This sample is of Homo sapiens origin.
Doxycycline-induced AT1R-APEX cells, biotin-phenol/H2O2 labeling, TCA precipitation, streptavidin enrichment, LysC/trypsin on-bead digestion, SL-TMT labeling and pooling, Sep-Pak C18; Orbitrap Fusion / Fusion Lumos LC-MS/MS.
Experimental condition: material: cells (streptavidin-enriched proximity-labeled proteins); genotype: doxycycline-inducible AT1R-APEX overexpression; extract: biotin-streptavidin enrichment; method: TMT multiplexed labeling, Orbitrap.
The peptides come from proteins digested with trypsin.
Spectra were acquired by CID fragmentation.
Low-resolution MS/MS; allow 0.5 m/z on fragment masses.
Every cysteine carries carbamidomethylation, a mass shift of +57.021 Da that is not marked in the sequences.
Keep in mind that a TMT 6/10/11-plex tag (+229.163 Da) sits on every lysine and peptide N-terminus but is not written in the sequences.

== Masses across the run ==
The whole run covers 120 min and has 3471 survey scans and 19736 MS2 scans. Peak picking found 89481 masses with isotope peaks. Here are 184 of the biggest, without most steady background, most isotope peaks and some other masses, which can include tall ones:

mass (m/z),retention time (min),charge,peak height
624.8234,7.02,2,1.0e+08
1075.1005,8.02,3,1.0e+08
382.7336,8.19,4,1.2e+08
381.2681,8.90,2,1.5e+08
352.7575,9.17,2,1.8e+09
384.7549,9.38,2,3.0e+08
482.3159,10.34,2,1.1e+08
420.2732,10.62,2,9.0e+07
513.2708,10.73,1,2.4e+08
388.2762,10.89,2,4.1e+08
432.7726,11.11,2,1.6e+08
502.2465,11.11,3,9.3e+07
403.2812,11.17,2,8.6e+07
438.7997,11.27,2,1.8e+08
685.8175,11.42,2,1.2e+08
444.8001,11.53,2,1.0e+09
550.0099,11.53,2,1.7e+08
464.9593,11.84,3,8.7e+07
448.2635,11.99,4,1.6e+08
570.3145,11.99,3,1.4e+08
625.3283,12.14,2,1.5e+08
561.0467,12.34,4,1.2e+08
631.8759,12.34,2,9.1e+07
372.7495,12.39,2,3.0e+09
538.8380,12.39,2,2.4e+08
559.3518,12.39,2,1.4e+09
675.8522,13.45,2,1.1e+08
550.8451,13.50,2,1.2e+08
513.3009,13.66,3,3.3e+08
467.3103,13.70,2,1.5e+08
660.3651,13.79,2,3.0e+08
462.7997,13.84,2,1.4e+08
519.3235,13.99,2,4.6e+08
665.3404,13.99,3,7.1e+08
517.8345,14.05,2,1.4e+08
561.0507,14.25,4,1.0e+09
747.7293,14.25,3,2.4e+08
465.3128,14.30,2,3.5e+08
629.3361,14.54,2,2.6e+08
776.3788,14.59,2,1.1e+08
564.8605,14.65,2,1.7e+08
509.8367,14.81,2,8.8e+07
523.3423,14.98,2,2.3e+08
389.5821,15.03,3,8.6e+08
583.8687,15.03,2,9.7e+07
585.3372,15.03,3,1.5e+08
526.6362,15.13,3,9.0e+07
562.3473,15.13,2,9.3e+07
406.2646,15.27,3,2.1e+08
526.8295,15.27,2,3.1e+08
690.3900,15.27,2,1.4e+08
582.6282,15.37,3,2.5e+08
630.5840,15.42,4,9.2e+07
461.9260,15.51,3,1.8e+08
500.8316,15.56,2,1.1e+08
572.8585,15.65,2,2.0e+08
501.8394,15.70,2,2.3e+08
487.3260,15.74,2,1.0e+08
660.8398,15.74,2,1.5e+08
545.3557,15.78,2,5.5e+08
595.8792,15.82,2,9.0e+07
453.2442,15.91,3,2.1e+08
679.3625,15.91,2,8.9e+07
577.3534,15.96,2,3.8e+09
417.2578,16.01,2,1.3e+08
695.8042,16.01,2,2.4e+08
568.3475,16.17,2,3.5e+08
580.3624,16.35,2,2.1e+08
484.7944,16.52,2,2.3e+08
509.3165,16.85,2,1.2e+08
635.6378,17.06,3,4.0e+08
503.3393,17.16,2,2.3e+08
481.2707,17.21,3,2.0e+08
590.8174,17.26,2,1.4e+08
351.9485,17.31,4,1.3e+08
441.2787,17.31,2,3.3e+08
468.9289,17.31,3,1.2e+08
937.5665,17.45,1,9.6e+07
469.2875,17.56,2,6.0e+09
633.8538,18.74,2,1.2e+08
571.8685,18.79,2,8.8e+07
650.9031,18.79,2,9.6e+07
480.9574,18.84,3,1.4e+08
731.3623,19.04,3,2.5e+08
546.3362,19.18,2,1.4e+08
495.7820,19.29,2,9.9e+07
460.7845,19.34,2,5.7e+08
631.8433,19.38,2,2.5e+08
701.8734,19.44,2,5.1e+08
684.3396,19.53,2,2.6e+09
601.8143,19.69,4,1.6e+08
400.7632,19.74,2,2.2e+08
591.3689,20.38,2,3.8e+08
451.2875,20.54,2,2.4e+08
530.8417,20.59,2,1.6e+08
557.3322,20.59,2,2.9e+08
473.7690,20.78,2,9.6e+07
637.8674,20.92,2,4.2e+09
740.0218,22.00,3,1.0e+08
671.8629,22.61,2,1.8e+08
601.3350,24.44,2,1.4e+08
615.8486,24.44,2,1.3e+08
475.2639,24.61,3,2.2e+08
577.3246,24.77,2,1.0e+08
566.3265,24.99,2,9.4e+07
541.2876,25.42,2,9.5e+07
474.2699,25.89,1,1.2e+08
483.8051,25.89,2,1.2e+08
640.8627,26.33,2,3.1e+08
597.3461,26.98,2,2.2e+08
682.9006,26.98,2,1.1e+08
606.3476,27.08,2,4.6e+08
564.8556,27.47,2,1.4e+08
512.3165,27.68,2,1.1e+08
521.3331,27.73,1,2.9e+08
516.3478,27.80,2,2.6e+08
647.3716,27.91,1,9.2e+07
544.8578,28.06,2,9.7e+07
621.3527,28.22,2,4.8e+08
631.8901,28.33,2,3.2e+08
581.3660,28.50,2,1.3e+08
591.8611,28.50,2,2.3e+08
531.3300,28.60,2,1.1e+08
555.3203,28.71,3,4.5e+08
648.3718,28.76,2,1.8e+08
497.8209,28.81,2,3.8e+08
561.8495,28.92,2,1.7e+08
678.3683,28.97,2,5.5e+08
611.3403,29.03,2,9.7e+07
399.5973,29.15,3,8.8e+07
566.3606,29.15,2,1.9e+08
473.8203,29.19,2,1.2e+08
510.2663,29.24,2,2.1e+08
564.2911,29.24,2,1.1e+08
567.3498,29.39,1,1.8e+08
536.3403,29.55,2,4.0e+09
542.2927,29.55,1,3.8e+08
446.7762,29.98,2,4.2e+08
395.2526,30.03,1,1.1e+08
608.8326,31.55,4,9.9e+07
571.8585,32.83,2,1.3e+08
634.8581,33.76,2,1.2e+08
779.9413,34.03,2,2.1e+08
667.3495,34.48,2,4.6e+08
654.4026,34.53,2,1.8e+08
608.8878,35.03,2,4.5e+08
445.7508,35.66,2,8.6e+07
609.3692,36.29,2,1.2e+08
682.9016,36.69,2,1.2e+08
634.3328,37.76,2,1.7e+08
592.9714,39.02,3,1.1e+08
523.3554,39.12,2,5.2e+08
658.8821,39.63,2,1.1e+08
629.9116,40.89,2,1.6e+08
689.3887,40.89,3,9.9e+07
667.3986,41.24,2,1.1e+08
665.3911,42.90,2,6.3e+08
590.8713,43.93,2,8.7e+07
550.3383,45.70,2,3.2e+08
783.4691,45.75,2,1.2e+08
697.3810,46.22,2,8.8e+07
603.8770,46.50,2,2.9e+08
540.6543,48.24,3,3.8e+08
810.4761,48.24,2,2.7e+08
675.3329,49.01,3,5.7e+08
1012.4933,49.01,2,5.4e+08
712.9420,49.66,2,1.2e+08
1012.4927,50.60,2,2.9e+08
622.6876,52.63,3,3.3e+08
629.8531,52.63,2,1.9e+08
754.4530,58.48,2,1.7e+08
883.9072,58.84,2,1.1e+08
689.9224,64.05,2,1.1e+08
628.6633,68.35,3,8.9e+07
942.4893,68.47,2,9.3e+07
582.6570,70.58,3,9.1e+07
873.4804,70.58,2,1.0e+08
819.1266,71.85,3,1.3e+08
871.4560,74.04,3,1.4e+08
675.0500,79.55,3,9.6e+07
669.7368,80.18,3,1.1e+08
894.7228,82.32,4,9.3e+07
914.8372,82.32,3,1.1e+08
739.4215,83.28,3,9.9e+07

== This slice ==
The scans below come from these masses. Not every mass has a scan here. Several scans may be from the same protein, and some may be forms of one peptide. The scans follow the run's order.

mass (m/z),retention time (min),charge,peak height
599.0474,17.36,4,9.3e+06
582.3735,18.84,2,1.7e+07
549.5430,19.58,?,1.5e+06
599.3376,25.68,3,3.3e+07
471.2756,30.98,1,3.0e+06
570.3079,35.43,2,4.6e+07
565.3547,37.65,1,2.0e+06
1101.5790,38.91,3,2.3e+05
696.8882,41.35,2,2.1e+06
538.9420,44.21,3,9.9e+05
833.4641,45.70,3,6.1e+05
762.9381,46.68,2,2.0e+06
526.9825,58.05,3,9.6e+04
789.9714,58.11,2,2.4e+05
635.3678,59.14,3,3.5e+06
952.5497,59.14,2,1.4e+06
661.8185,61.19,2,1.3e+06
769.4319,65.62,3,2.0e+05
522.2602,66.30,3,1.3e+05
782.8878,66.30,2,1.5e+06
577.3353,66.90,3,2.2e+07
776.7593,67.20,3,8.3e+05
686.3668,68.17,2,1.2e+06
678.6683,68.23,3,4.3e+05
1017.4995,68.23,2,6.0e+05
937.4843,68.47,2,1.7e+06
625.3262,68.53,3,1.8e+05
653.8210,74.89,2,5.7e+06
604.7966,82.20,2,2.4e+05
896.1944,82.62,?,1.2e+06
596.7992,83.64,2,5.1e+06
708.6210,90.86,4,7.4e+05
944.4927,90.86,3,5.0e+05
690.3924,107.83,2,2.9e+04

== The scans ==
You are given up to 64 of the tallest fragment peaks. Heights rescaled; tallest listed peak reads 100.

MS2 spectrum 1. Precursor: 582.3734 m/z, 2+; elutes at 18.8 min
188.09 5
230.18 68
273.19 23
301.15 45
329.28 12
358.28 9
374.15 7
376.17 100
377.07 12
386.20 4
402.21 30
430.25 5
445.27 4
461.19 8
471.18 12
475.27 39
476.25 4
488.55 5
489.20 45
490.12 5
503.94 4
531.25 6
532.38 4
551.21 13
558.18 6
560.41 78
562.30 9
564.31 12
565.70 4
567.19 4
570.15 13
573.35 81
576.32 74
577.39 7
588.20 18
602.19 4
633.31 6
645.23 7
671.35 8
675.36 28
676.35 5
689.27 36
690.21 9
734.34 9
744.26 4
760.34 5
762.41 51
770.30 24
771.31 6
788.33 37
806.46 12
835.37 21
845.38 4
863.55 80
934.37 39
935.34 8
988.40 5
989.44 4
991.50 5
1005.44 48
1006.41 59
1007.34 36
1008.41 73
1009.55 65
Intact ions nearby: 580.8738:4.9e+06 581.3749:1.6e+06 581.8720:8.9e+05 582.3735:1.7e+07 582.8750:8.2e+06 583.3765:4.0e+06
Leading candidate: ATSVTVK
Conf.: firm, 98%
Protein: Protein sidekick-2 (SDK2, Q58EX2)
Peaks accounted for:
| m/z | ion |
|---|---|
| 273.19 | a1 |
| 301.15 | b1 |
| 329.28 | y4-H2O++ |
| 358.28 | y1-H2O |
| 374.15 | a2 |
| 376.17 | y1 |
| 377.07 | y1 M+1 |
| 402.21 | b2 |
| 461.19 | a3 |
| 471.18 | b3-H2O |
| 475.27 | y2 |
| 476.25 | y2 M+1 |
| 489.20 | b3 |
| 490.12 | b3 M+1 |
| 573.35 | precursor-H2O++ |
| 576.32 | y3 |
| 577.39 | y3 M+1 |
| 588.20 | b4 |
| 671.35 | b5-H2O |
| 675.36 | y4 |
| 676.35 | y4 M+1 |
| 689.27 | b5 |
| 690.21 | b5 M+1 |
| 762.41 | y5 |
| 770.30 | b6-H2O |
| 771.31 | b6-H2O M+1 |
| 788.33 | b6 |
| 845.38 | y6-H2O |
| 863.55 | y6 |

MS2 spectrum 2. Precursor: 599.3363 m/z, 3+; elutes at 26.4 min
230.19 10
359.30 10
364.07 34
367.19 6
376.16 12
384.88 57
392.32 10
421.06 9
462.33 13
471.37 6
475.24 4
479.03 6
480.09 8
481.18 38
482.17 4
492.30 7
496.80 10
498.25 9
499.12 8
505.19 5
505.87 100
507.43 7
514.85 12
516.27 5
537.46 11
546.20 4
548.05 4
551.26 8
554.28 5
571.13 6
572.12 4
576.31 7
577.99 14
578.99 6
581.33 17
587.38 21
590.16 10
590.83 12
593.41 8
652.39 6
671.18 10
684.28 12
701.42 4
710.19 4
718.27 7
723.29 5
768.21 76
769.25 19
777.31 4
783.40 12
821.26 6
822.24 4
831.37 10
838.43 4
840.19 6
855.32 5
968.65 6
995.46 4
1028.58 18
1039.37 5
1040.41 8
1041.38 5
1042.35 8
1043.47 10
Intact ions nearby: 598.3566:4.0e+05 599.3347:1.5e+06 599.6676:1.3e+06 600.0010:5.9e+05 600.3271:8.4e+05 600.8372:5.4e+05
Leading candidate: QVNIVGTSPPSQPSR
Conf.: firm, 99%
Protein: Protein sidekick-2 (SDK2, Q58EX2)
Peaks accounted for:
| m/z | ion |
|---|---|
| 359.30 | y3 |
| 384.88 | y7++ |
| 392.32 | b5++ |
| 462.33 | b7-H2O++ |
| 471.37 | b7++ |
| 498.25 | y10-H2O++ |
| 505.87 | b8-H2O++ |
| 507.43 | y10++ |
| 514.85 | b8++ |
| 571.13 | b3 |
| 593.41 | precursor-H2O+++ |
| 671.18 | y6 |
| 684.28 | b4 |
| 768.21 | y7 or b13++ |
| 783.40 | b5 |
| 855.32 | y8 |
| 1028.58 | b8 |

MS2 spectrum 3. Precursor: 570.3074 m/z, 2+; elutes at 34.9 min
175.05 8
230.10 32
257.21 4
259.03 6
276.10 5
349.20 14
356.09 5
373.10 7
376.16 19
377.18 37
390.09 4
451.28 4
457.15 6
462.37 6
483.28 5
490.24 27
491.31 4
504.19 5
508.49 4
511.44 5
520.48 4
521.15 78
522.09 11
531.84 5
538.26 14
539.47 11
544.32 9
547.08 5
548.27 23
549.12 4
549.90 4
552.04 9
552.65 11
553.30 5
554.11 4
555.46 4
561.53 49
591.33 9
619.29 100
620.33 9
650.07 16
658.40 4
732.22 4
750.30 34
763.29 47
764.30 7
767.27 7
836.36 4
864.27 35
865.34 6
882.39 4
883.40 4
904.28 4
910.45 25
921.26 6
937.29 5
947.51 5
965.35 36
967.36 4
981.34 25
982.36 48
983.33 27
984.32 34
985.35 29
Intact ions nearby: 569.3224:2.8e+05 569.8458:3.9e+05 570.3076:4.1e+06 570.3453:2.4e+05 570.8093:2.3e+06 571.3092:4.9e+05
Leading candidate: FLEMNTR
Conf.: firm, 99%
Protein: Propionyl-CoA carboxylase alpha chain, mitochondrial (PCCA, P05165)
Peaks accounted for:
| m/z | ion |
|---|---|
| 175.05 | y1 |
| 259.03 | y2-NH3 |
| 276.10 | y2 |
| 349.20 | a1 |
| 377.18 | b1 |
| 390.09 | y3 |
| 462.37 | a2 |
| 490.24 | b2 |
| 491.31 | b2 M+1 |
| 504.19 | y4-NH3 |
| 521.15 | y4 |
| 522.09 | y4 M+1 |
| 561.53 | precursor-H2O++ |
| 591.33 | a3 |
| 619.29 | b3 |
| 620.33 | b3 M+1 |
| 650.07 | y5 |
| 732.22 | b4-H2O |
| 750.30 | b4 |
| 763.29 | y6 |
| 764.30 | y6 M+1 |
| 836.36 | a5 |
| 864.27 | b5 |
| 865.34 | b5 M+1 |
| 947.51 | b6-H2O |
| 965.35 | b6 |

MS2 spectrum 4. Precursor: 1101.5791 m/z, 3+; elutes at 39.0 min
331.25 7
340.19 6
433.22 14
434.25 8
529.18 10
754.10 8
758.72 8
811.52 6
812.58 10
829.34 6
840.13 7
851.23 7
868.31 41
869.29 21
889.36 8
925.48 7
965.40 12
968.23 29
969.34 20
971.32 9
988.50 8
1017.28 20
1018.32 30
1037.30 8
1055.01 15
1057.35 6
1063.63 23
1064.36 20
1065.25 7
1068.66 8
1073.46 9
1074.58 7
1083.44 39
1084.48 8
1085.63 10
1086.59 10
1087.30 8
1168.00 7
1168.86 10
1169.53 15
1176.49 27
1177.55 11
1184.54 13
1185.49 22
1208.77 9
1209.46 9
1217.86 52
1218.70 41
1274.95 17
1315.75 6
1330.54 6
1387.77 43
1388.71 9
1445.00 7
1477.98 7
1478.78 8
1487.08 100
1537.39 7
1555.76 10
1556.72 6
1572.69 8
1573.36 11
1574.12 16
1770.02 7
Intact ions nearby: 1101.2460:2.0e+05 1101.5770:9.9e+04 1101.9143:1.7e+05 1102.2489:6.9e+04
Leading candidate: TPTPQNPPNPPSQQSTLYRPPSSLAPGSR as its M+1 isotope
Conf.: fair, 80%
Competing matches: TPTPQNPPN(+0.98)PPSQQSTLYRPPSSLAPGSR - speculative, 5%
Protein: Protein sidekick-2 (SDK2, Q58EX2)
Peaks accounted for under the best match:
| m/z | ion |
|---|---|
| 331.25 | b1 |
| 529.18 | b3 |
| 754.10 | b5 |
| 851.23 | b6-NH3 |
| 868.31 | b6 |
| 869.29 | b6 M+1 |
| 965.40 | b7 |
| 968.23 | y10 |
| 969.34 | y10 M+1 |
| 1055.01 | y20-NH3++ or y20-H2O++ |
| 1063.63 | y20++ |
| 1168.00 | b19++ |
| 1169.53 | y22++ |
| 1176.49 | b9 |
| 1177.55 | b9 M+1 |
| 1208.77 | y23-H2O++ |
| 1217.86 | y23++ |
| 1274.95 | y24++ |
| 1555.76 | b28-NH3++ or b28-H2O++ |

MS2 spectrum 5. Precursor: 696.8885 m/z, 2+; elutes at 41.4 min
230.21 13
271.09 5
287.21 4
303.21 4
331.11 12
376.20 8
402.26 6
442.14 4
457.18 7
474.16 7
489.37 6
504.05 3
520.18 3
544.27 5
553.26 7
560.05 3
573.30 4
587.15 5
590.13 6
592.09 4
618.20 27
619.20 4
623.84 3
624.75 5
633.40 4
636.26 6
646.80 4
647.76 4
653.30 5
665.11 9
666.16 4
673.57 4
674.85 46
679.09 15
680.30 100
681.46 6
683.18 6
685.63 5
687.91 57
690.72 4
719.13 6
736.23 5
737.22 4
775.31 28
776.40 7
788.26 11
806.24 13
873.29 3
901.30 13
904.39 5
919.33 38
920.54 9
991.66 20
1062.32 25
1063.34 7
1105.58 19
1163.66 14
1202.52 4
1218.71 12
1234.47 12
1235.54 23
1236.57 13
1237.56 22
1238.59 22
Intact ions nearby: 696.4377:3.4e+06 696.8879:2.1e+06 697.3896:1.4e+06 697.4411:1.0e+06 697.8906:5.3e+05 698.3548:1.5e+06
Leading candidate: TASETSLWLR
Conf.: firm, 99%
Protein: Protein sidekick-2 (SDK2, Q58EX2)
Peaks accounted for:
| m/z | ion |
|---|---|
| 271.09 | y2-NH3 |
| 303.21 | a1 |
| 331.11 | b1 |
| 402.26 | b2 |
| 457.18 | y3-NH3 |
| 474.16 | y3 |
| 489.37 | b3 |
| 587.15 | y4 |
| 590.13 | a4 |
| 618.20 | b4 |
| 619.20 | b4 M+1 |
| 687.91 | precursor-H2O++ |
| 719.13 | b5 |
| 775.31 | y6 |
| 776.40 | y6 M+1 |
| 788.26 | b6-H2O |
| 806.24 | b6 |
| 901.30 | b7-H2O |
| 904.39 | y7 |
| 919.33 | b7 |
| 991.66 | y8 |
| 1062.32 | y9 |
| 1063.34 | y9 M+1 |
| 1105.58 | b8 |
| 1218.71 | b9 |

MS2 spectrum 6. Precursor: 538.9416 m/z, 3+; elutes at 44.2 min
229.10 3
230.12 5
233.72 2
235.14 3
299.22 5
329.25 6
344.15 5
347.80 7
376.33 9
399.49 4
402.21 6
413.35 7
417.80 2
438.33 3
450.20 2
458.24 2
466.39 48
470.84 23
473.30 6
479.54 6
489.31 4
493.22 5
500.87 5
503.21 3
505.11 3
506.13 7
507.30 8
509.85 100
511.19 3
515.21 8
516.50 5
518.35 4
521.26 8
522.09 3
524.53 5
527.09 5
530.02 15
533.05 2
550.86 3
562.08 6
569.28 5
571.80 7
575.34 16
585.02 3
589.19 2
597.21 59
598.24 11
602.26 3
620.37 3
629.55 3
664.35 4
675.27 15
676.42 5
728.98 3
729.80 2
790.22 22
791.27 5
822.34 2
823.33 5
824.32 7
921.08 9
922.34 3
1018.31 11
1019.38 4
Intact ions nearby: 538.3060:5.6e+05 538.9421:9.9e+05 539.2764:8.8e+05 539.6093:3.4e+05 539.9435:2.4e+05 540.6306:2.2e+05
Leading candidate: VHMPMDCINIR
Conf.: firm, 99%
Protein: Pleckstrin homology domain-containing family B member 2 (PLEKHB2, Q96CS7)
Peaks accounted for:
| m/z | ion |
|---|---|
| 402.21 | y3 |
| 466.39 | b2 |
| 470.84 | b6++ |
| 509.85 | y8++ |
| 515.21 | y4 |
| 569.28 | a3 |
| 575.34 | y9++ |
| 597.21 | b3 |
| 598.24 | b3 M+1 |
| 664.35 | b9++ |
| 675.27 | y5 |
| 676.42 | y5 M+1 |
| 790.22 | y6 |
| 791.27 | y6 M+1 |
| 921.08 | y7 |
| 1018.31 | y8 |
| 1019.38 | y8 M+1 |

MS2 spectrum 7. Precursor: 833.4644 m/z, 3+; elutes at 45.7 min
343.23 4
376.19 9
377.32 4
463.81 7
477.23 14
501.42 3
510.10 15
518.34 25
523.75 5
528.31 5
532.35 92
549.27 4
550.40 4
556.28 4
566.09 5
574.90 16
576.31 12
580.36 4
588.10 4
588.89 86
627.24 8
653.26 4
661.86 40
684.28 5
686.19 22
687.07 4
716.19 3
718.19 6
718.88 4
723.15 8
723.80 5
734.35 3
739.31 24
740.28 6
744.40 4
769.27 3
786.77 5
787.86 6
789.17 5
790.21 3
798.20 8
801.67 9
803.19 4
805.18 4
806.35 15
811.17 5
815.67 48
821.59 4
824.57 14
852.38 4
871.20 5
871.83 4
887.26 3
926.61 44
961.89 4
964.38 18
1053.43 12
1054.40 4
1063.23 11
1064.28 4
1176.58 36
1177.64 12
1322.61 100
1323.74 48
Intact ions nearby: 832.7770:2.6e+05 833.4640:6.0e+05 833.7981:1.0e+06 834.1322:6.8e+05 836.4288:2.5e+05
Leading candidate: IAGGVGNQHIPGDNSIYVTK
Conf.: firm, 99%
Protein: Disks large homolog 1 (DLG1, Q12959) (or a close relative)
Peaks accounted for:
| m/z | ion |
|---|---|
| 343.23 | b1 |
| 376.19 | y1 |
| 477.23 | y2 |
| 528.31 | b4 |
| 532.35 | b9++ |
| 576.31 | y3 |
| 588.89 | b10++ |
| 627.24 | b5 |
| 661.86 | y10++ |
| 684.28 | b6 |
| 723.15 | b13++ |
| 739.31 | y4 |
| 740.28 | y4 M+1 |
| 786.77 | y12++ |
| 852.38 | y5 |
| 926.61 | b8 |
| 961.89 | b17++ |
| 1053.43 | y7 |
| 1054.40 | y7 M+1 |
| 1176.58 | b10 |
| 1177.64 | b10 M+1 |
| 1322.61 | y10 |
| 1323.74 | y10 M+1 |

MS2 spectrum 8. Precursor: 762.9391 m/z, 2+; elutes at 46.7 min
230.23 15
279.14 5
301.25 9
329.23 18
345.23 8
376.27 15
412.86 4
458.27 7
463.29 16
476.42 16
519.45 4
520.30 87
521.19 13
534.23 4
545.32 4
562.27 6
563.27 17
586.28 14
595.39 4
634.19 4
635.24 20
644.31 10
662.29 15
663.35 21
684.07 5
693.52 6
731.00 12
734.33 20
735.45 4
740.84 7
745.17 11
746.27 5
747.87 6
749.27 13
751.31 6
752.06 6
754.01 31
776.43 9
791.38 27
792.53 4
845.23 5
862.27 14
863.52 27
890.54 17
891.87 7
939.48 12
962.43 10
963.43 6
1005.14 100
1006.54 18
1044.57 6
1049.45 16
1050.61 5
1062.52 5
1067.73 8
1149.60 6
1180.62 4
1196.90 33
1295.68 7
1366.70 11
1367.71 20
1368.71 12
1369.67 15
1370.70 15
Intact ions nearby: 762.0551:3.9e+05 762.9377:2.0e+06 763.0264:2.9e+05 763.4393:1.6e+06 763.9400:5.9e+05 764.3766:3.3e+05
Leading candidate: VFSVEVDGSK
Conf.: firm, 99%
Protein: Propionyl-CoA carboxylase alpha chain, mitochondrial (PCCA, P05165)
Peaks accounted for:
| m/z | ion |
|---|---|
| 301.25 | a1 |
| 329.23 | b1 |
| 376.27 | y1 |
| 458.27 | b2-H2O |
| 463.29 | y2 |
| 476.42 | b2 |
| 520.30 | y3 |
| 521.19 | y3 M+1 |
| 545.32 | b3-H2O |
| 563.27 | b3 |
| 635.24 | y4 |
| 644.31 | b4-H2O |
| 662.29 | b4 |
| 734.33 | y5 |
| 735.45 | y5 M+1 |
| 754.01 | precursor-H2O++ |
| 791.38 | b5 |
| 792.53 | b5 M+1 |
| 863.52 | y6 |
| 890.54 | b6 |
| 962.43 | y7 |
| 963.43 | y7 M+1 |
| 1044.57 | b8-H2O |
| 1049.45 | y8 |
| 1050.61 | y8 M+1 |
| 1062.52 | b8 |
| 1149.60 | b9 |
| 1196.90 | y9 |

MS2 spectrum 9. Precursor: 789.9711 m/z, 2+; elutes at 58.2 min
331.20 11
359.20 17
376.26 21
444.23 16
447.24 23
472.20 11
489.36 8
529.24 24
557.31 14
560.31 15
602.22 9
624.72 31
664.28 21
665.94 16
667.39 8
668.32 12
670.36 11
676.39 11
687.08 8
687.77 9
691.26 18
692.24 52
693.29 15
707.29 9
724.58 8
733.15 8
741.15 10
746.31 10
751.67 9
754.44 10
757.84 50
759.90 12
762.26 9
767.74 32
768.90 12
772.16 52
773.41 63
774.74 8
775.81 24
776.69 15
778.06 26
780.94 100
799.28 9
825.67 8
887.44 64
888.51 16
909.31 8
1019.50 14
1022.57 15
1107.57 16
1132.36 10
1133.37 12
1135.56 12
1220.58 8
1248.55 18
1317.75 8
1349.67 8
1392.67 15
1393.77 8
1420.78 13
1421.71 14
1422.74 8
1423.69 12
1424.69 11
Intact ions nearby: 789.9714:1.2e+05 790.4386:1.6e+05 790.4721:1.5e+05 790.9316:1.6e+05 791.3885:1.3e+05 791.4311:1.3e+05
Leading candidate: EIGYPVMIKA
Conf.: firm, 99%
Protein: Propionyl-CoA carboxylase alpha chain, mitochondrial (PCCA, P05165)
Peaks accounted for:
| m/z | ion |
|---|---|
| 331.20 | a1 |
| 359.20 | b1 |
| 444.23 | a2 |
| 447.24 | y2 |
| 472.20 | b2 |
| 529.24 | b3 |
| 560.31 | y3 |
| 664.28 | a4 |
| 691.26 | y4 |
| 692.24 | b4 |
| 693.29 | b4 M+1 |
| 773.41 | y5-NH3 |
| 780.94 | precursor-H2O++ |
| 887.44 | y6 |
| 1019.50 | b7 |
| 1107.57 | y8 |
| 1220.58 | y9 |

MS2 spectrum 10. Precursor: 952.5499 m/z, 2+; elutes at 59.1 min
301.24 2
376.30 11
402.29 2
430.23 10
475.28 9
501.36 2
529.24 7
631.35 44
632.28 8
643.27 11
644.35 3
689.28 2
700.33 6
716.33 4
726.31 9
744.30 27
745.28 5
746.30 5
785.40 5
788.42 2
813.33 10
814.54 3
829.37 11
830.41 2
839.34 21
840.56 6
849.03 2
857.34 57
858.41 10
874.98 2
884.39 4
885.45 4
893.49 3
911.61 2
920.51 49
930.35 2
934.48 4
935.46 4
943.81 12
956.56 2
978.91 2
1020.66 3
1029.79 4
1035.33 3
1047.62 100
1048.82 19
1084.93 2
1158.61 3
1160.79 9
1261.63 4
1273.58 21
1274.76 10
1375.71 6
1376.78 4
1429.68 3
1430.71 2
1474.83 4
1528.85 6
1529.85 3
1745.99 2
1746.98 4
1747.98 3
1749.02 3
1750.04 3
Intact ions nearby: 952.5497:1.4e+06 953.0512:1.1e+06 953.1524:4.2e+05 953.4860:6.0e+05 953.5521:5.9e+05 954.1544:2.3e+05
Leading candidate: AEVNTIPGFDGVVK
Conf.: firm, 99%
Protein: Propionyl-CoA carboxylase alpha chain, mitochondrial (PCCA, P05165)
Peaks accounted for:
| m/z | ion |
|---|---|
| 301.24 | b1 |
| 376.30 | y1 |
| 402.29 | a2 |
| 430.23 | b2 |
| 475.28 | y2 |
| 501.36 | a3 |
| 529.24 | b3 |
| 631.35 | y4 |
| 632.28 | y4 M+1 |
| 643.27 | b4 |
| 644.35 | b4 M+1 |
| 716.33 | a5 |
| 726.31 | b5-H2O |
| 744.30 | b5 |
| 745.28 | b5 M+1 |
| 746.30 | y5 |
| 829.37 | a6 |
| 839.34 | b6-H2O |
| 857.34 | b6 |
| 858.41 | b6 M+1 |
| 893.49 | y6 |
| 943.81 | precursor-H2O++ |
| 1047.62 | y8 |
| 1158.61 | b9 |
| 1160.79 | y9 |
| 1261.63 | y10 |
| 1273.58 | b10 |
| 1274.76 | b10 M+1 |
| 1375.71 | y11 |
| 1376.78 | y11 M+1 |
| 1429.68 | b12 |
| 1430.71 | b12 M+1 |
| 1474.83 | y12 |
| 1528.85 | b13 |
| 1529.85 | b13 M+1 |

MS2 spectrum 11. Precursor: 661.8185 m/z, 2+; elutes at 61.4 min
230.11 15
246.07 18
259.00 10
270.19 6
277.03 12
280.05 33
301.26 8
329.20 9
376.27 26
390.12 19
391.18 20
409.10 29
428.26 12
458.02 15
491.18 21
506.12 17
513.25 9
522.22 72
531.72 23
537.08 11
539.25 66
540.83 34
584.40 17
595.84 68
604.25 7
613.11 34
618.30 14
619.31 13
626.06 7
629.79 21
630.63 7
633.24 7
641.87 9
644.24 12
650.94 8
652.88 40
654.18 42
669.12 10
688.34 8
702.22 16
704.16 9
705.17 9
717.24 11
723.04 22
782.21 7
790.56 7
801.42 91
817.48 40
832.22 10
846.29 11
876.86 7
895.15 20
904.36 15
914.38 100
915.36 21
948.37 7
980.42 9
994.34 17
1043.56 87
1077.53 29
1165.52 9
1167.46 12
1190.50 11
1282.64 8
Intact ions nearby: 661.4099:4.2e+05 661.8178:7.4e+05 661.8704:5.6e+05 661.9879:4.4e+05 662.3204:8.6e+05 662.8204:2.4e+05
Leading candidate: NFYFLEM(+15.99)N
Conf.: firm, 99%
Protein: Propionyl-CoA carboxylase alpha chain, mitochondrial (PCCA, P05165)
Peaks accounted for:
| m/z | ion |
|---|---|
| 280.05 | y2 |
| 391.18 | y3-H2O |
| 409.10 | y3 |
| 491.18 | b2 |
| 522.22 | y4 |
| 626.06 | a3 |
| 652.88 | precursor-H2O++ |
| 654.18 | b3 |
| 669.12 | y5 |
| 801.42 | b4 |
| 832.22 | y6 |
| 914.38 | b5 |
| 915.36 | b5 M+1 |
| 1043.56 | b6 |
| 1190.50 | b7 |

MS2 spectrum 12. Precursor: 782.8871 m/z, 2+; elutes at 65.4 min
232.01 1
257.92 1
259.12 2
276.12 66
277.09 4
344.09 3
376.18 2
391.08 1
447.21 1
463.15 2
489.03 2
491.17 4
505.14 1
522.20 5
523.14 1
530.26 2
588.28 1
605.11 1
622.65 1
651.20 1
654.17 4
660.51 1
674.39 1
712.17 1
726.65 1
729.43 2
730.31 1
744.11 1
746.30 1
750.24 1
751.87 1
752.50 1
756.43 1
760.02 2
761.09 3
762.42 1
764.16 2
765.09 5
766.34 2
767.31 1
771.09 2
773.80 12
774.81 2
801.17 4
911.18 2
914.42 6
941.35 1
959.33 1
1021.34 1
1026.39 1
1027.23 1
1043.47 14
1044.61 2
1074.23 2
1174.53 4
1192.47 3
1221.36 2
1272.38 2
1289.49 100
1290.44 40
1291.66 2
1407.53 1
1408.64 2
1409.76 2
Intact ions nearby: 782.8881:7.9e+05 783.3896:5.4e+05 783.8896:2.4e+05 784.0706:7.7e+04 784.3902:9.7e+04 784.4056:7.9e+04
Compared with scan 11, the neutral mass is about 242.14 Da heavier. The peaks in common include scan 11's b2, b3, b4, b5 and b6. Shifted by that mass: scan 11's y2 to 522.20 (y4 here), y5 to 911.18 (y7 here), y6 to 1074.23 (y8 here).
Leading candidate: NFYFLEMN(+0.98)TR
Conf.: firm, 99%
Protein: Propionyl-CoA carboxylase alpha chain, mitochondrial (PCCA, P05165)
Peaks accounted for:
| m/z | ion |
|---|---|
| 259.12 | y2-NH3 |
| 276.12 | y2 |
| 344.09 | b1 |
| 491.17 | b2 |
| 522.20 | y4 |
| 523.14 | y4 M+1 |
| 654.17 | b3 |
| 773.80 | precursor-H2O++ |
| 801.17 | b4 |
| 911.18 | y7 |
| 914.42 | b5 |
| 1043.47 | b6 |
| 1044.61 | b6 M+1 |
| 1074.23 | y8 |
| 1174.53 | b7 |
| 1289.49 | b8 |
| 1290.44 | b8 M+1 |

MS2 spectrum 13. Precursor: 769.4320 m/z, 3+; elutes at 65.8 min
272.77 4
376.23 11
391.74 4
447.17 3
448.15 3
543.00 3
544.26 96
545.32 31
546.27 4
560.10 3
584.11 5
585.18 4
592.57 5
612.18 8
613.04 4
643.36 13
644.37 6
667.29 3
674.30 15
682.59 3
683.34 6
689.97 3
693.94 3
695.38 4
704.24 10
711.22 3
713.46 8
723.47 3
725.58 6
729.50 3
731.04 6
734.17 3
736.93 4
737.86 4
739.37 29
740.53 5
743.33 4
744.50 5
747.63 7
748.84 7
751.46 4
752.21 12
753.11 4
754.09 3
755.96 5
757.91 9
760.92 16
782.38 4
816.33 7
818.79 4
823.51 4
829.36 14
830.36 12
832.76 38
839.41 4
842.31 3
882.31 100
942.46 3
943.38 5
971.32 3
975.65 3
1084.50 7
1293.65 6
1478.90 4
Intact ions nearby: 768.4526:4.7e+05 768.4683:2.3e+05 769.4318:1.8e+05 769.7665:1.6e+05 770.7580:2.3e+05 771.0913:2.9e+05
Leading candidate: QIIEEQSGSYIWVPAK
Conf.: firm, 99%
Protein: Disks large homolog 1 (DLG1, Q12959)
Peaks accounted for:
| m/z | ion |
|---|---|
| 272.77 | y3++ |
| 376.23 | y1 |
| 447.17 | y2 |
| 544.26 | y3 |
| 545.32 | y3 M+1 |
| 643.36 | y4 |
| 644.37 | y4 M+1 |
| 674.30 | b10-H2O++ or b10-NH3++ |
| 695.38 | b4-H2O |
| 713.46 | b4 |
| 739.37 | b11++ |
| 823.51 | b12-H2O++ |
| 829.36 | y5 |
| 832.76 | b12++ |
| 842.31 | b5 |
| 882.31 | b13++ |

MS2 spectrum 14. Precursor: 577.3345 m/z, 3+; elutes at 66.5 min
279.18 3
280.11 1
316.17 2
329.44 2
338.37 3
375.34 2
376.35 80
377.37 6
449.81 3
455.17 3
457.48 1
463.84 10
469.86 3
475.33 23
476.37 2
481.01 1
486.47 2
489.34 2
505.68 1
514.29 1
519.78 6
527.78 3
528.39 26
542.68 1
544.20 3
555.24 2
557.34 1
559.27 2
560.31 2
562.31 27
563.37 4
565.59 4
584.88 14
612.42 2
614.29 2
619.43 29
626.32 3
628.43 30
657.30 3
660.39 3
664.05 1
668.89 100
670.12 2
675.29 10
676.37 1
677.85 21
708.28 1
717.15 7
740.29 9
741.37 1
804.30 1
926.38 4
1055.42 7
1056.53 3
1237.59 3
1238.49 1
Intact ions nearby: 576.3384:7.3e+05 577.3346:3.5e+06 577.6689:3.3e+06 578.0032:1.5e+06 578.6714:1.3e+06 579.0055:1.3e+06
Leading candidate: PDIANWELSVK
Conf.: firm, 99%
Protein: Propionyl-CoA carboxylase alpha chain, mitochondrial (PCCA, P05165)
Peaks accounted for:
| m/z | ion |
|---|---|
| 338.37 | y4++ |
| 376.35 | y1 |
| 377.37 | y1 M+1 |
| 463.84 | b6++ |
| 475.33 | y2 |
| 476.37 | y2 M+1 |
| 528.39 | b7++ |
| 555.24 | b3 |
| 562.31 | y3 |
| 563.37 | y3 M+1 |
| 584.88 | b8++ |
| 619.43 | b9-H2O++ |
| 626.32 | b4 |
| 628.43 | b9++ |
| 657.30 | y4-H2O |
| 668.89 | b10-H2O++ |
| 675.29 | y4 |
| 676.37 | y4 M+1 |
| 677.85 | b10++ |
| 740.29 | b5 |
| 741.37 | b5 M+1 |
| 926.38 | b6 |
| 1055.42 | b7 |
| 1056.53 | b7 M+1 |
| 1237.59 | b9-H2O |
| 1238.49 | b9-H2O M+1 |

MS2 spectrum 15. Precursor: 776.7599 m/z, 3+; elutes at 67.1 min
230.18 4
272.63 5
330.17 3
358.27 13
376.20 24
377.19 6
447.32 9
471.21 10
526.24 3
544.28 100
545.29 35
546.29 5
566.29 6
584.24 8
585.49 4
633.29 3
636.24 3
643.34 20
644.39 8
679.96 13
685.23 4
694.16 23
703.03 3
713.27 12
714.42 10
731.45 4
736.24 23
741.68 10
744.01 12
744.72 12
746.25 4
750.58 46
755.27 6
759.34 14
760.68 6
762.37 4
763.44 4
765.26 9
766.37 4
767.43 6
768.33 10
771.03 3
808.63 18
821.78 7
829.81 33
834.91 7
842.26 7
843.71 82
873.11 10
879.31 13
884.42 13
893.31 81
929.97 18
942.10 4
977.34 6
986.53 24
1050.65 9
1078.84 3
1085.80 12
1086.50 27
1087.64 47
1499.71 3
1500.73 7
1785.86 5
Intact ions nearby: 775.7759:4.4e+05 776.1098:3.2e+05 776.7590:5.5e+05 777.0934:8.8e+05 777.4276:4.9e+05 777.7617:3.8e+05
Leading candidate: no reliable match

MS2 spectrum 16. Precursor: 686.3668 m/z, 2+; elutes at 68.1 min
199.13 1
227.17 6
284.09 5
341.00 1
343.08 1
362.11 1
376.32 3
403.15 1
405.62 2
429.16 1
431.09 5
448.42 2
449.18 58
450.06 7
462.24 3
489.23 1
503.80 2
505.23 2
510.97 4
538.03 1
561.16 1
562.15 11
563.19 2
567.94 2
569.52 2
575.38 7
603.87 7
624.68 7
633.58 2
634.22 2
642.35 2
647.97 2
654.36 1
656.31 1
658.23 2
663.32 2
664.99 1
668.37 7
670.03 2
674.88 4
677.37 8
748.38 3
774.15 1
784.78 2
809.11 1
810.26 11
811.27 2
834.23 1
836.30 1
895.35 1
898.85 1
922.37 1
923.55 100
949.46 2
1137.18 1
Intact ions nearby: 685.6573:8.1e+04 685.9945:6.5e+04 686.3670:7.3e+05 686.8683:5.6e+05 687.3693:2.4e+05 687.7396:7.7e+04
Leading candidate: HGSLWLPEGF
Conf.: firm, 99%
Protein: Neurogenic locus notch homolog protein 2 (NOTCH2, Q04721)
Peaks accounted for:
| m/z | ion |
|---|---|
| 431.09 | y4-H2O |
| 449.18 | y4 |
| 450.06 | y4 M+1 |
| 562.15 | y5 |
| 563.19 | y5 M+1 |
| 575.38 | b8++ |
| 603.87 | b9++ |
| 677.37 | precursor-H2O++ |
| 748.38 | y6 |
| 810.26 | b5 |
| 811.27 | b5 M+1 |
| 923.55 | b6 |

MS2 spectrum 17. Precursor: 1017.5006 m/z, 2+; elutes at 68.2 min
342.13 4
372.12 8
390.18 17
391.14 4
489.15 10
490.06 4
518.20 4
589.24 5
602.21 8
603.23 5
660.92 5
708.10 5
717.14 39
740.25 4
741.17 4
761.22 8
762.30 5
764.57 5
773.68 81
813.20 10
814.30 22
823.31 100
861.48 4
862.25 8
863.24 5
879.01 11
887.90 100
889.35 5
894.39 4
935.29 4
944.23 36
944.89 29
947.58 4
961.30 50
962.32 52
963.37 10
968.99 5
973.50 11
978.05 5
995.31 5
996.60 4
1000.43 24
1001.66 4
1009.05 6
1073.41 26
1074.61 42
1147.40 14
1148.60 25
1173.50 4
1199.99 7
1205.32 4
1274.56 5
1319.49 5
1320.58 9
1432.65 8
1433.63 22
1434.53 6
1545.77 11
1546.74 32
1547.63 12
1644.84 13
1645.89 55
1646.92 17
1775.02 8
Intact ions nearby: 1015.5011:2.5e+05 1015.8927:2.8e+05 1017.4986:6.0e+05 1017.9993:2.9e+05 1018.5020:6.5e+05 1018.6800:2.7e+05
Leading candidate: CQAGDTVGEGDLLVELE
Conf.: firm, 99%
Protein: Propionyl-CoA carboxylase alpha chain, mitochondrial (PCCA, P05165)
Peaks accounted for:
| m/z | ion |
|---|---|
| 372.12 | y3-H2O |
| 390.18 | y3 or b1 |
| 489.15 | y4 |
| 490.06 | y4 M+1 |
| 518.20 | b2 |
| 589.24 | b3 |
| 602.21 | y5 |
| 761.22 | b5 |
| 862.25 | b6 |
| 863.24 | b6 M+1 |
| 961.30 | b7 |
| 1000.43 | b8-H2O |
| 1073.41 | y10 |
| 1147.40 | b9 |
| 1319.49 | b11 |
| 1432.65 | b12 |
| 1545.77 | b13 |
| 1644.84 | y16 or b14 |

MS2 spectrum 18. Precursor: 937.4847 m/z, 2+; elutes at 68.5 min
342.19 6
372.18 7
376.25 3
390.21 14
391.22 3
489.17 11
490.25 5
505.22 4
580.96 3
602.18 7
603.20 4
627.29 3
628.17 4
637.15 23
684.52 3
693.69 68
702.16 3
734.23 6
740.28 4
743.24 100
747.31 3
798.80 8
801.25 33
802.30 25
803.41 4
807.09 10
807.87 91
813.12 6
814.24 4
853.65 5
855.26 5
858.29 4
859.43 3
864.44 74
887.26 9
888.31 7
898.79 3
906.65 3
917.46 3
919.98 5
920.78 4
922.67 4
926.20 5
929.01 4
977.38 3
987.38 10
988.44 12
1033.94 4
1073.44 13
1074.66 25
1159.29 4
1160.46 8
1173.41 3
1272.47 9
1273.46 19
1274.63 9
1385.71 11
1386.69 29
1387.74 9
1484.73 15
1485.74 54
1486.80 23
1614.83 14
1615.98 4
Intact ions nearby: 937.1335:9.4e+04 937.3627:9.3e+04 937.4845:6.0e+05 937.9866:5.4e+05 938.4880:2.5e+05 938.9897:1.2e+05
Compared with scan 17, this peptide measures about 160.03 Da lighter. Recurring here: that scan's y4, y5 and y10. Shifted by that mass: that scan's b6 to 702.16 (b5 here), b7 to 801.25 (b6 here), b9 to 987.38 (b8 here), b11 to 1159.29 (b10 here), b12 to 1272.47 (b11 here).
Leading candidate: QAGDTVGEGDLLVELE
Conf.: good, 90%
Protein: Propionyl-CoA carboxylase alpha chain, mitochondrial (PCCA, P05165)
Peaks accounted for:
| m/z | ion |
|---|---|
| 372.18 | y3-H2O |
| 390.21 | y3 |
| 391.22 | y3 M+1 |
| 489.17 | y4 |
| 602.18 | y5 |
| 702.16 | b5 |
| 801.25 | b6 |
| 858.29 | b7 |
| 887.26 | y8 |
| 987.38 | b8 |
| 1073.44 | y10 |
| 1159.29 | b10 |
| 1272.47 | b11 |
| 1273.46 | y12 |
| 1274.63 | y12 M+1 |
| 1385.71 | b12 |
| 1484.73 | b13 |

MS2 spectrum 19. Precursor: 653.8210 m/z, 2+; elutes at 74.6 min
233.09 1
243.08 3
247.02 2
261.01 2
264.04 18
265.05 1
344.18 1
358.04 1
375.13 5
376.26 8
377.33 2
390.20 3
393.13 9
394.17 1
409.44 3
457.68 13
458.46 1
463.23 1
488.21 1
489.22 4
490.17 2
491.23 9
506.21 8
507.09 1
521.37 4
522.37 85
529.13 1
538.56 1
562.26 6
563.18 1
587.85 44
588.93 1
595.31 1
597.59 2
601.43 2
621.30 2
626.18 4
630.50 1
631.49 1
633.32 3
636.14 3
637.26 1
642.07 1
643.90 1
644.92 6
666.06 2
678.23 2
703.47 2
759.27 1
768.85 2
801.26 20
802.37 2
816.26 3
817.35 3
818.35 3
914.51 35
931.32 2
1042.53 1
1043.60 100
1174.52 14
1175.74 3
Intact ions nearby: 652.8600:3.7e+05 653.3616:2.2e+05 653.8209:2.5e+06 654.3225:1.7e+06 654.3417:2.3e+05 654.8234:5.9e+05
Relative to scan 11, this peptide measures about 15.99 Da lighter. Shared peaks include scan 11's b2, b4, b5 and b6. Shifted by that mass: that scan's b7 to 1174.52, y2 to 264.04, y3 to 393.13, y4 to 506.21, y6 to 816.26.
Leading candidate: NFYFLEMN
Conf.: firm, 99%
Protein: Propionyl-CoA carboxylase alpha chain, mitochondrial (PCCA, P05165)
Peaks accounted for:
| m/z | ion |
|---|---|
| 264.04 | y2 |
| 375.13 | y3-H2O |
| 393.13 | y3 |
| 394.17 | y3 M+1 |
| 489.22 | y4-NH3 |
| 490.17 | y4-NH3 M+1 |
| 491.23 | b2 |
| 506.21 | y4 |
| 507.09 | y4 M+1 |
| 626.18 | a3 |
| 636.14 | y5-NH3 |
| 644.92 | precursor-H2O++ |
| 801.26 | b4 |
| 802.37 | b4 M+1 |
| 816.26 | y6 |
| 914.51 | b5 |
| 1043.60 | b6 |
| 1174.52 | b7 |

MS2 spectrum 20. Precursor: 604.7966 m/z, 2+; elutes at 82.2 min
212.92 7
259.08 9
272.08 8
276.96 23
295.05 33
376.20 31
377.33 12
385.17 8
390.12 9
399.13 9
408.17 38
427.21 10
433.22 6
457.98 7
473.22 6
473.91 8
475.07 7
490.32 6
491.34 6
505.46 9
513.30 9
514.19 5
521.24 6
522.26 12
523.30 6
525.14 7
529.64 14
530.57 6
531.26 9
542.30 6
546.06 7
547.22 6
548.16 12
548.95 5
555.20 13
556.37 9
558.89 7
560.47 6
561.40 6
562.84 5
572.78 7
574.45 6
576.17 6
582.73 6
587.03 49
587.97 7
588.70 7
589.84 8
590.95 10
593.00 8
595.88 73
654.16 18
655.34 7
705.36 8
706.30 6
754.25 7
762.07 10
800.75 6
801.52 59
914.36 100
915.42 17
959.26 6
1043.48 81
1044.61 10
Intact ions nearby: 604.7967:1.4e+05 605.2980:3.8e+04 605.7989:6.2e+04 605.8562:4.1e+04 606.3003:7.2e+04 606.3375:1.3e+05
Compared with scan 11, the neutral mass is about 114.04 Da lighter. Shared peaks include that scan's b3, b4, b5 and b6. Moved by the same mass: that scan's y3 to 295.05 (y2 here), y4 to 408.17 (y3 here), y5 to 555.20 (y4 here).
Leading candidate: NFYFLEM(+15.99)
Conf.: firm, 98%
Protein: Propionyl-CoA carboxylase alpha chain, mitochondrial (PCCA, P05165)
Peaks accounted for:
| m/z | ion |
|---|---|
| 276.96 | y2-H2O |
| 295.05 | y2 |
| 390.12 | y3-H2O |
| 408.17 | y3 |
| 473.22 | b2-H2O |
| 555.20 | y4 |
| 595.88 | precursor-H2O++ |
| 654.16 | b3 |
| 655.34 | b3 M+1 |
| 801.52 | b4 |
| 914.36 | b5 |
| 915.42 | b5 M+1 |
| 1043.48 | b6 |
| 1044.61 | b6 M+1 |

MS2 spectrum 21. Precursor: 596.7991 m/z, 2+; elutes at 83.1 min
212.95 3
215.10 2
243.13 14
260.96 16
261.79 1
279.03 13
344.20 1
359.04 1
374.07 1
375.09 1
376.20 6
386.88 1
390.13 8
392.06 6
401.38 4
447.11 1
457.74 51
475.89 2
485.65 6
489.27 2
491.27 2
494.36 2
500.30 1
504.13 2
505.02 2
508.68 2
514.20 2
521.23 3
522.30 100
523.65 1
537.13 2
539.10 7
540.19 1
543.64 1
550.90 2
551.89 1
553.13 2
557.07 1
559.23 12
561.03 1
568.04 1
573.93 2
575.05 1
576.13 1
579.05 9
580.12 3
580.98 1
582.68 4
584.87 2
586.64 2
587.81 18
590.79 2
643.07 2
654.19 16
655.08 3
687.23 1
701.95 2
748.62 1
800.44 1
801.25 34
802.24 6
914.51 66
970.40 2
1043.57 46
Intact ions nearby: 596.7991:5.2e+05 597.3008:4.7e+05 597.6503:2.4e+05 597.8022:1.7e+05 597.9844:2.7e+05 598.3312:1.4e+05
Against scan 20, the neutral mass is about 16.00 Da lighter. Shared peaks include scan 20's b3, b4, b5 and b6. Shifted by that mass: that scan's y2 to 279.03, y3 to 392.06, y4 to 539.10.
Leading candidate: NFYFLEM
Conf.: firm, 99%
Protein: Propionyl-CoA carboxylase alpha chain, mitochondrial (PCCA, P05165)
Peaks accounted for:
| m/z | ion |
|---|---|
| 260.96 | y2-H2O |
| 279.03 | y2 |
| 392.06 | y3 |
| 491.27 | b2 |
| 521.23 | y4-H2O |
| 539.10 | y4 |
| 540.19 | y4 M+1 |
| 587.81 | precursor-H2O++ |
| 654.19 | b3 |
| 655.08 | b3 M+1 |
| 801.25 | b4 |
| 802.24 | b4 M+1 |
| 914.51 | b5 |
| 1043.57 | b6 |

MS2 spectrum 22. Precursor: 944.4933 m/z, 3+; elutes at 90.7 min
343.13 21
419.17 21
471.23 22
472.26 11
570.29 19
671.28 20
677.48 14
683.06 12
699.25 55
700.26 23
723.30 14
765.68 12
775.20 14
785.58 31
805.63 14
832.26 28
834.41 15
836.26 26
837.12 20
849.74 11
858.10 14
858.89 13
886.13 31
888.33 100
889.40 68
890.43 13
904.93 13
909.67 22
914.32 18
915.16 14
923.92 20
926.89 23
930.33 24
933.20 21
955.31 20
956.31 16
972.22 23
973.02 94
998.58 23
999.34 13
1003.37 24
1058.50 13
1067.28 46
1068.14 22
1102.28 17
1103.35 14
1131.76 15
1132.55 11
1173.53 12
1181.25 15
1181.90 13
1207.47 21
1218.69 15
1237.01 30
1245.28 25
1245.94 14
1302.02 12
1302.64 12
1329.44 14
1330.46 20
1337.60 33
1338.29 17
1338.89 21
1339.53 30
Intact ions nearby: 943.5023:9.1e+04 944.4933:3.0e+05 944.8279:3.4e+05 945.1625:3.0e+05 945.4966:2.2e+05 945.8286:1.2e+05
Leading candidate: LQVEHPVTECITGLDLVQEMIR + a sodium ion in place of a proton (+21.982 Da) (site open)
Conf.: good, 90%
Protein: Propionyl-CoA carboxylase alpha chain, mitochondrial (PCCA, P05165)
Peaks accounted for:
| m/z | ion |
|---|---|
| 343.13 | b1 |
| 419.17 | y3 |
| 471.23 | b2 |
| 570.29 | b3 |
| 699.25 | b4 |
| 700.26 | b4 M+1 |
| 775.20 | y6 |
| 836.26 | b5 |
| 888.33 | y7 |
| 889.40 | y7 M+1 |
| 933.20 | b6 |
| 972.22 | b15++ |
| 998.58 | y17++ |
| 1003.37 | y8 |
| 1067.28 | y18++ |
| 1131.76 | y19++ |
| 1173.53 | y10 |
| 1181.25 | y20++ |
| 1245.28 | y21++ |

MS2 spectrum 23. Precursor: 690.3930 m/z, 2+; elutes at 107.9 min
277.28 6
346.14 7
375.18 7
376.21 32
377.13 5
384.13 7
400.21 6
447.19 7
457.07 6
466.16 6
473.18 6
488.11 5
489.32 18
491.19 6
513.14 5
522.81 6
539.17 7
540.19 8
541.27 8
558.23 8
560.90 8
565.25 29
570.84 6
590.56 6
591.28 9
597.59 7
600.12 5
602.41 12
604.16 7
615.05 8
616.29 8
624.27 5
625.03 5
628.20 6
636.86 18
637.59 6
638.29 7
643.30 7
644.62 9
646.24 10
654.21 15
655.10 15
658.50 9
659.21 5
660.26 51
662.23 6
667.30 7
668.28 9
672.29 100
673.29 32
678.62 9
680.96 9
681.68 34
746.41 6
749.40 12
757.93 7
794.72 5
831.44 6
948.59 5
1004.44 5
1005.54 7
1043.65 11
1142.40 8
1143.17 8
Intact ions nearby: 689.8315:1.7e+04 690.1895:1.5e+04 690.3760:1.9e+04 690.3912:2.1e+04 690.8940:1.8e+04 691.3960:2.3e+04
Leading candidate: not identified

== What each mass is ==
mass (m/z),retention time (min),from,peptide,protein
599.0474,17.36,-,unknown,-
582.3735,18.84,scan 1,ATSVTVK,SDK2
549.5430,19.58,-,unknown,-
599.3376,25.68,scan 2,QVNIVGTSPPSQPSR,SDK2
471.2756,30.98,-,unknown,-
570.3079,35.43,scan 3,FLEMNTR,PCCA
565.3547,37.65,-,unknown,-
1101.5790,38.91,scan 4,TPTPQNPPNPPSQQSTLYRPPSSLAPGSR as its M+1 isotope (uncertain),SDK2
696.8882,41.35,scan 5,TASETSLWLR,SDK2
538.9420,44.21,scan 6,VHMPMDCINIR,PLEKHB2
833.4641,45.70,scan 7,IAGGVGNQHIPGDNSIYVTK,DLG1 (or a close relative)
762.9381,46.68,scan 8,VFSVEVDGSK,PCCA
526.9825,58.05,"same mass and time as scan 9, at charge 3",EIGYPVMIKA,PCCA
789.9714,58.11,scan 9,EIGYPVMIKA,PCCA
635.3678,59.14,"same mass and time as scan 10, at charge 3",AEVNTIPGFDGVVK,PCCA
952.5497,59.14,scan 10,AEVNTIPGFDGVVK,PCCA
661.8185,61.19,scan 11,NFYFLEM(+15.99)N,PCCA
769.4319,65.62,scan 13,QIIEEQSGSYIWVPAK,DLG1
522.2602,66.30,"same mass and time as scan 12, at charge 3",NFYFLEMN(+0.98)TR,PCCA
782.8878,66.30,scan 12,NFYFLEMN(+0.98)TR,PCCA
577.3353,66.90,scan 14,PDIANWELSVK,PCCA
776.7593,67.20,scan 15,unknown,-
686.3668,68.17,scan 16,HGSLWLPEGF,NOTCH2
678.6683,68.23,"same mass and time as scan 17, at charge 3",CQAGDTVGEGDLLVELE,PCCA
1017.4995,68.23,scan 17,CQAGDTVGEGDLLVELE,PCCA
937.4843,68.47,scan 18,QAGDTVGEGDLLVELE,PCCA
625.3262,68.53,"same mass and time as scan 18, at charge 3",QAGDTVGEGDLLVELE,PCCA
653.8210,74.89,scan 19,NFYFLEMN,PCCA
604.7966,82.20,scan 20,NFYFLEM(+15.99),PCCA
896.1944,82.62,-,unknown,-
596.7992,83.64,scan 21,NFYFLEM,PCCA
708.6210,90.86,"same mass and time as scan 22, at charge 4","LQVEHPVTECITGLDLVQEMIR, carrying a sodium ion in place of a proton (+21.982 Da) at an undetermined site",PCCA
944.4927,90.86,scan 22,"LQVEHPVTECITGLDLVQEMIR, carrying a sodium ion in place of a proton (+21.982 Da) at an undetermined site",PCCA
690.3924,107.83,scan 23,unknown,-

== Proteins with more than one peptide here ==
- Scans 1, 2, 4 and 5: 4 peptides of Protein sidekick-2 (SDK2, Q58EX2). These scans cover residues 647-653, 1073-1087, 1107-1116 and 2134-2162 of its 2172 residues.
- Scans 3, 8, 9, 10, 11, 12, 14, 17, 18, 19, 20, 21 and 22: 11 peptides of Propionyl-CoA carboxylase alpha chain, mitochondrial (PCCA, P05165). These scans cover residues 187-200, 211-220, 344-375, 554-564, 580-589 and 712-728 of its 728 residues.
- Scans 7 and 13: 2 peptides of Disks large homolog 1 (DLG1, Q12959). These scans cover residues 333-352 and 886-901 of its 904 residues. 1 of the peptides could also come from a close relative.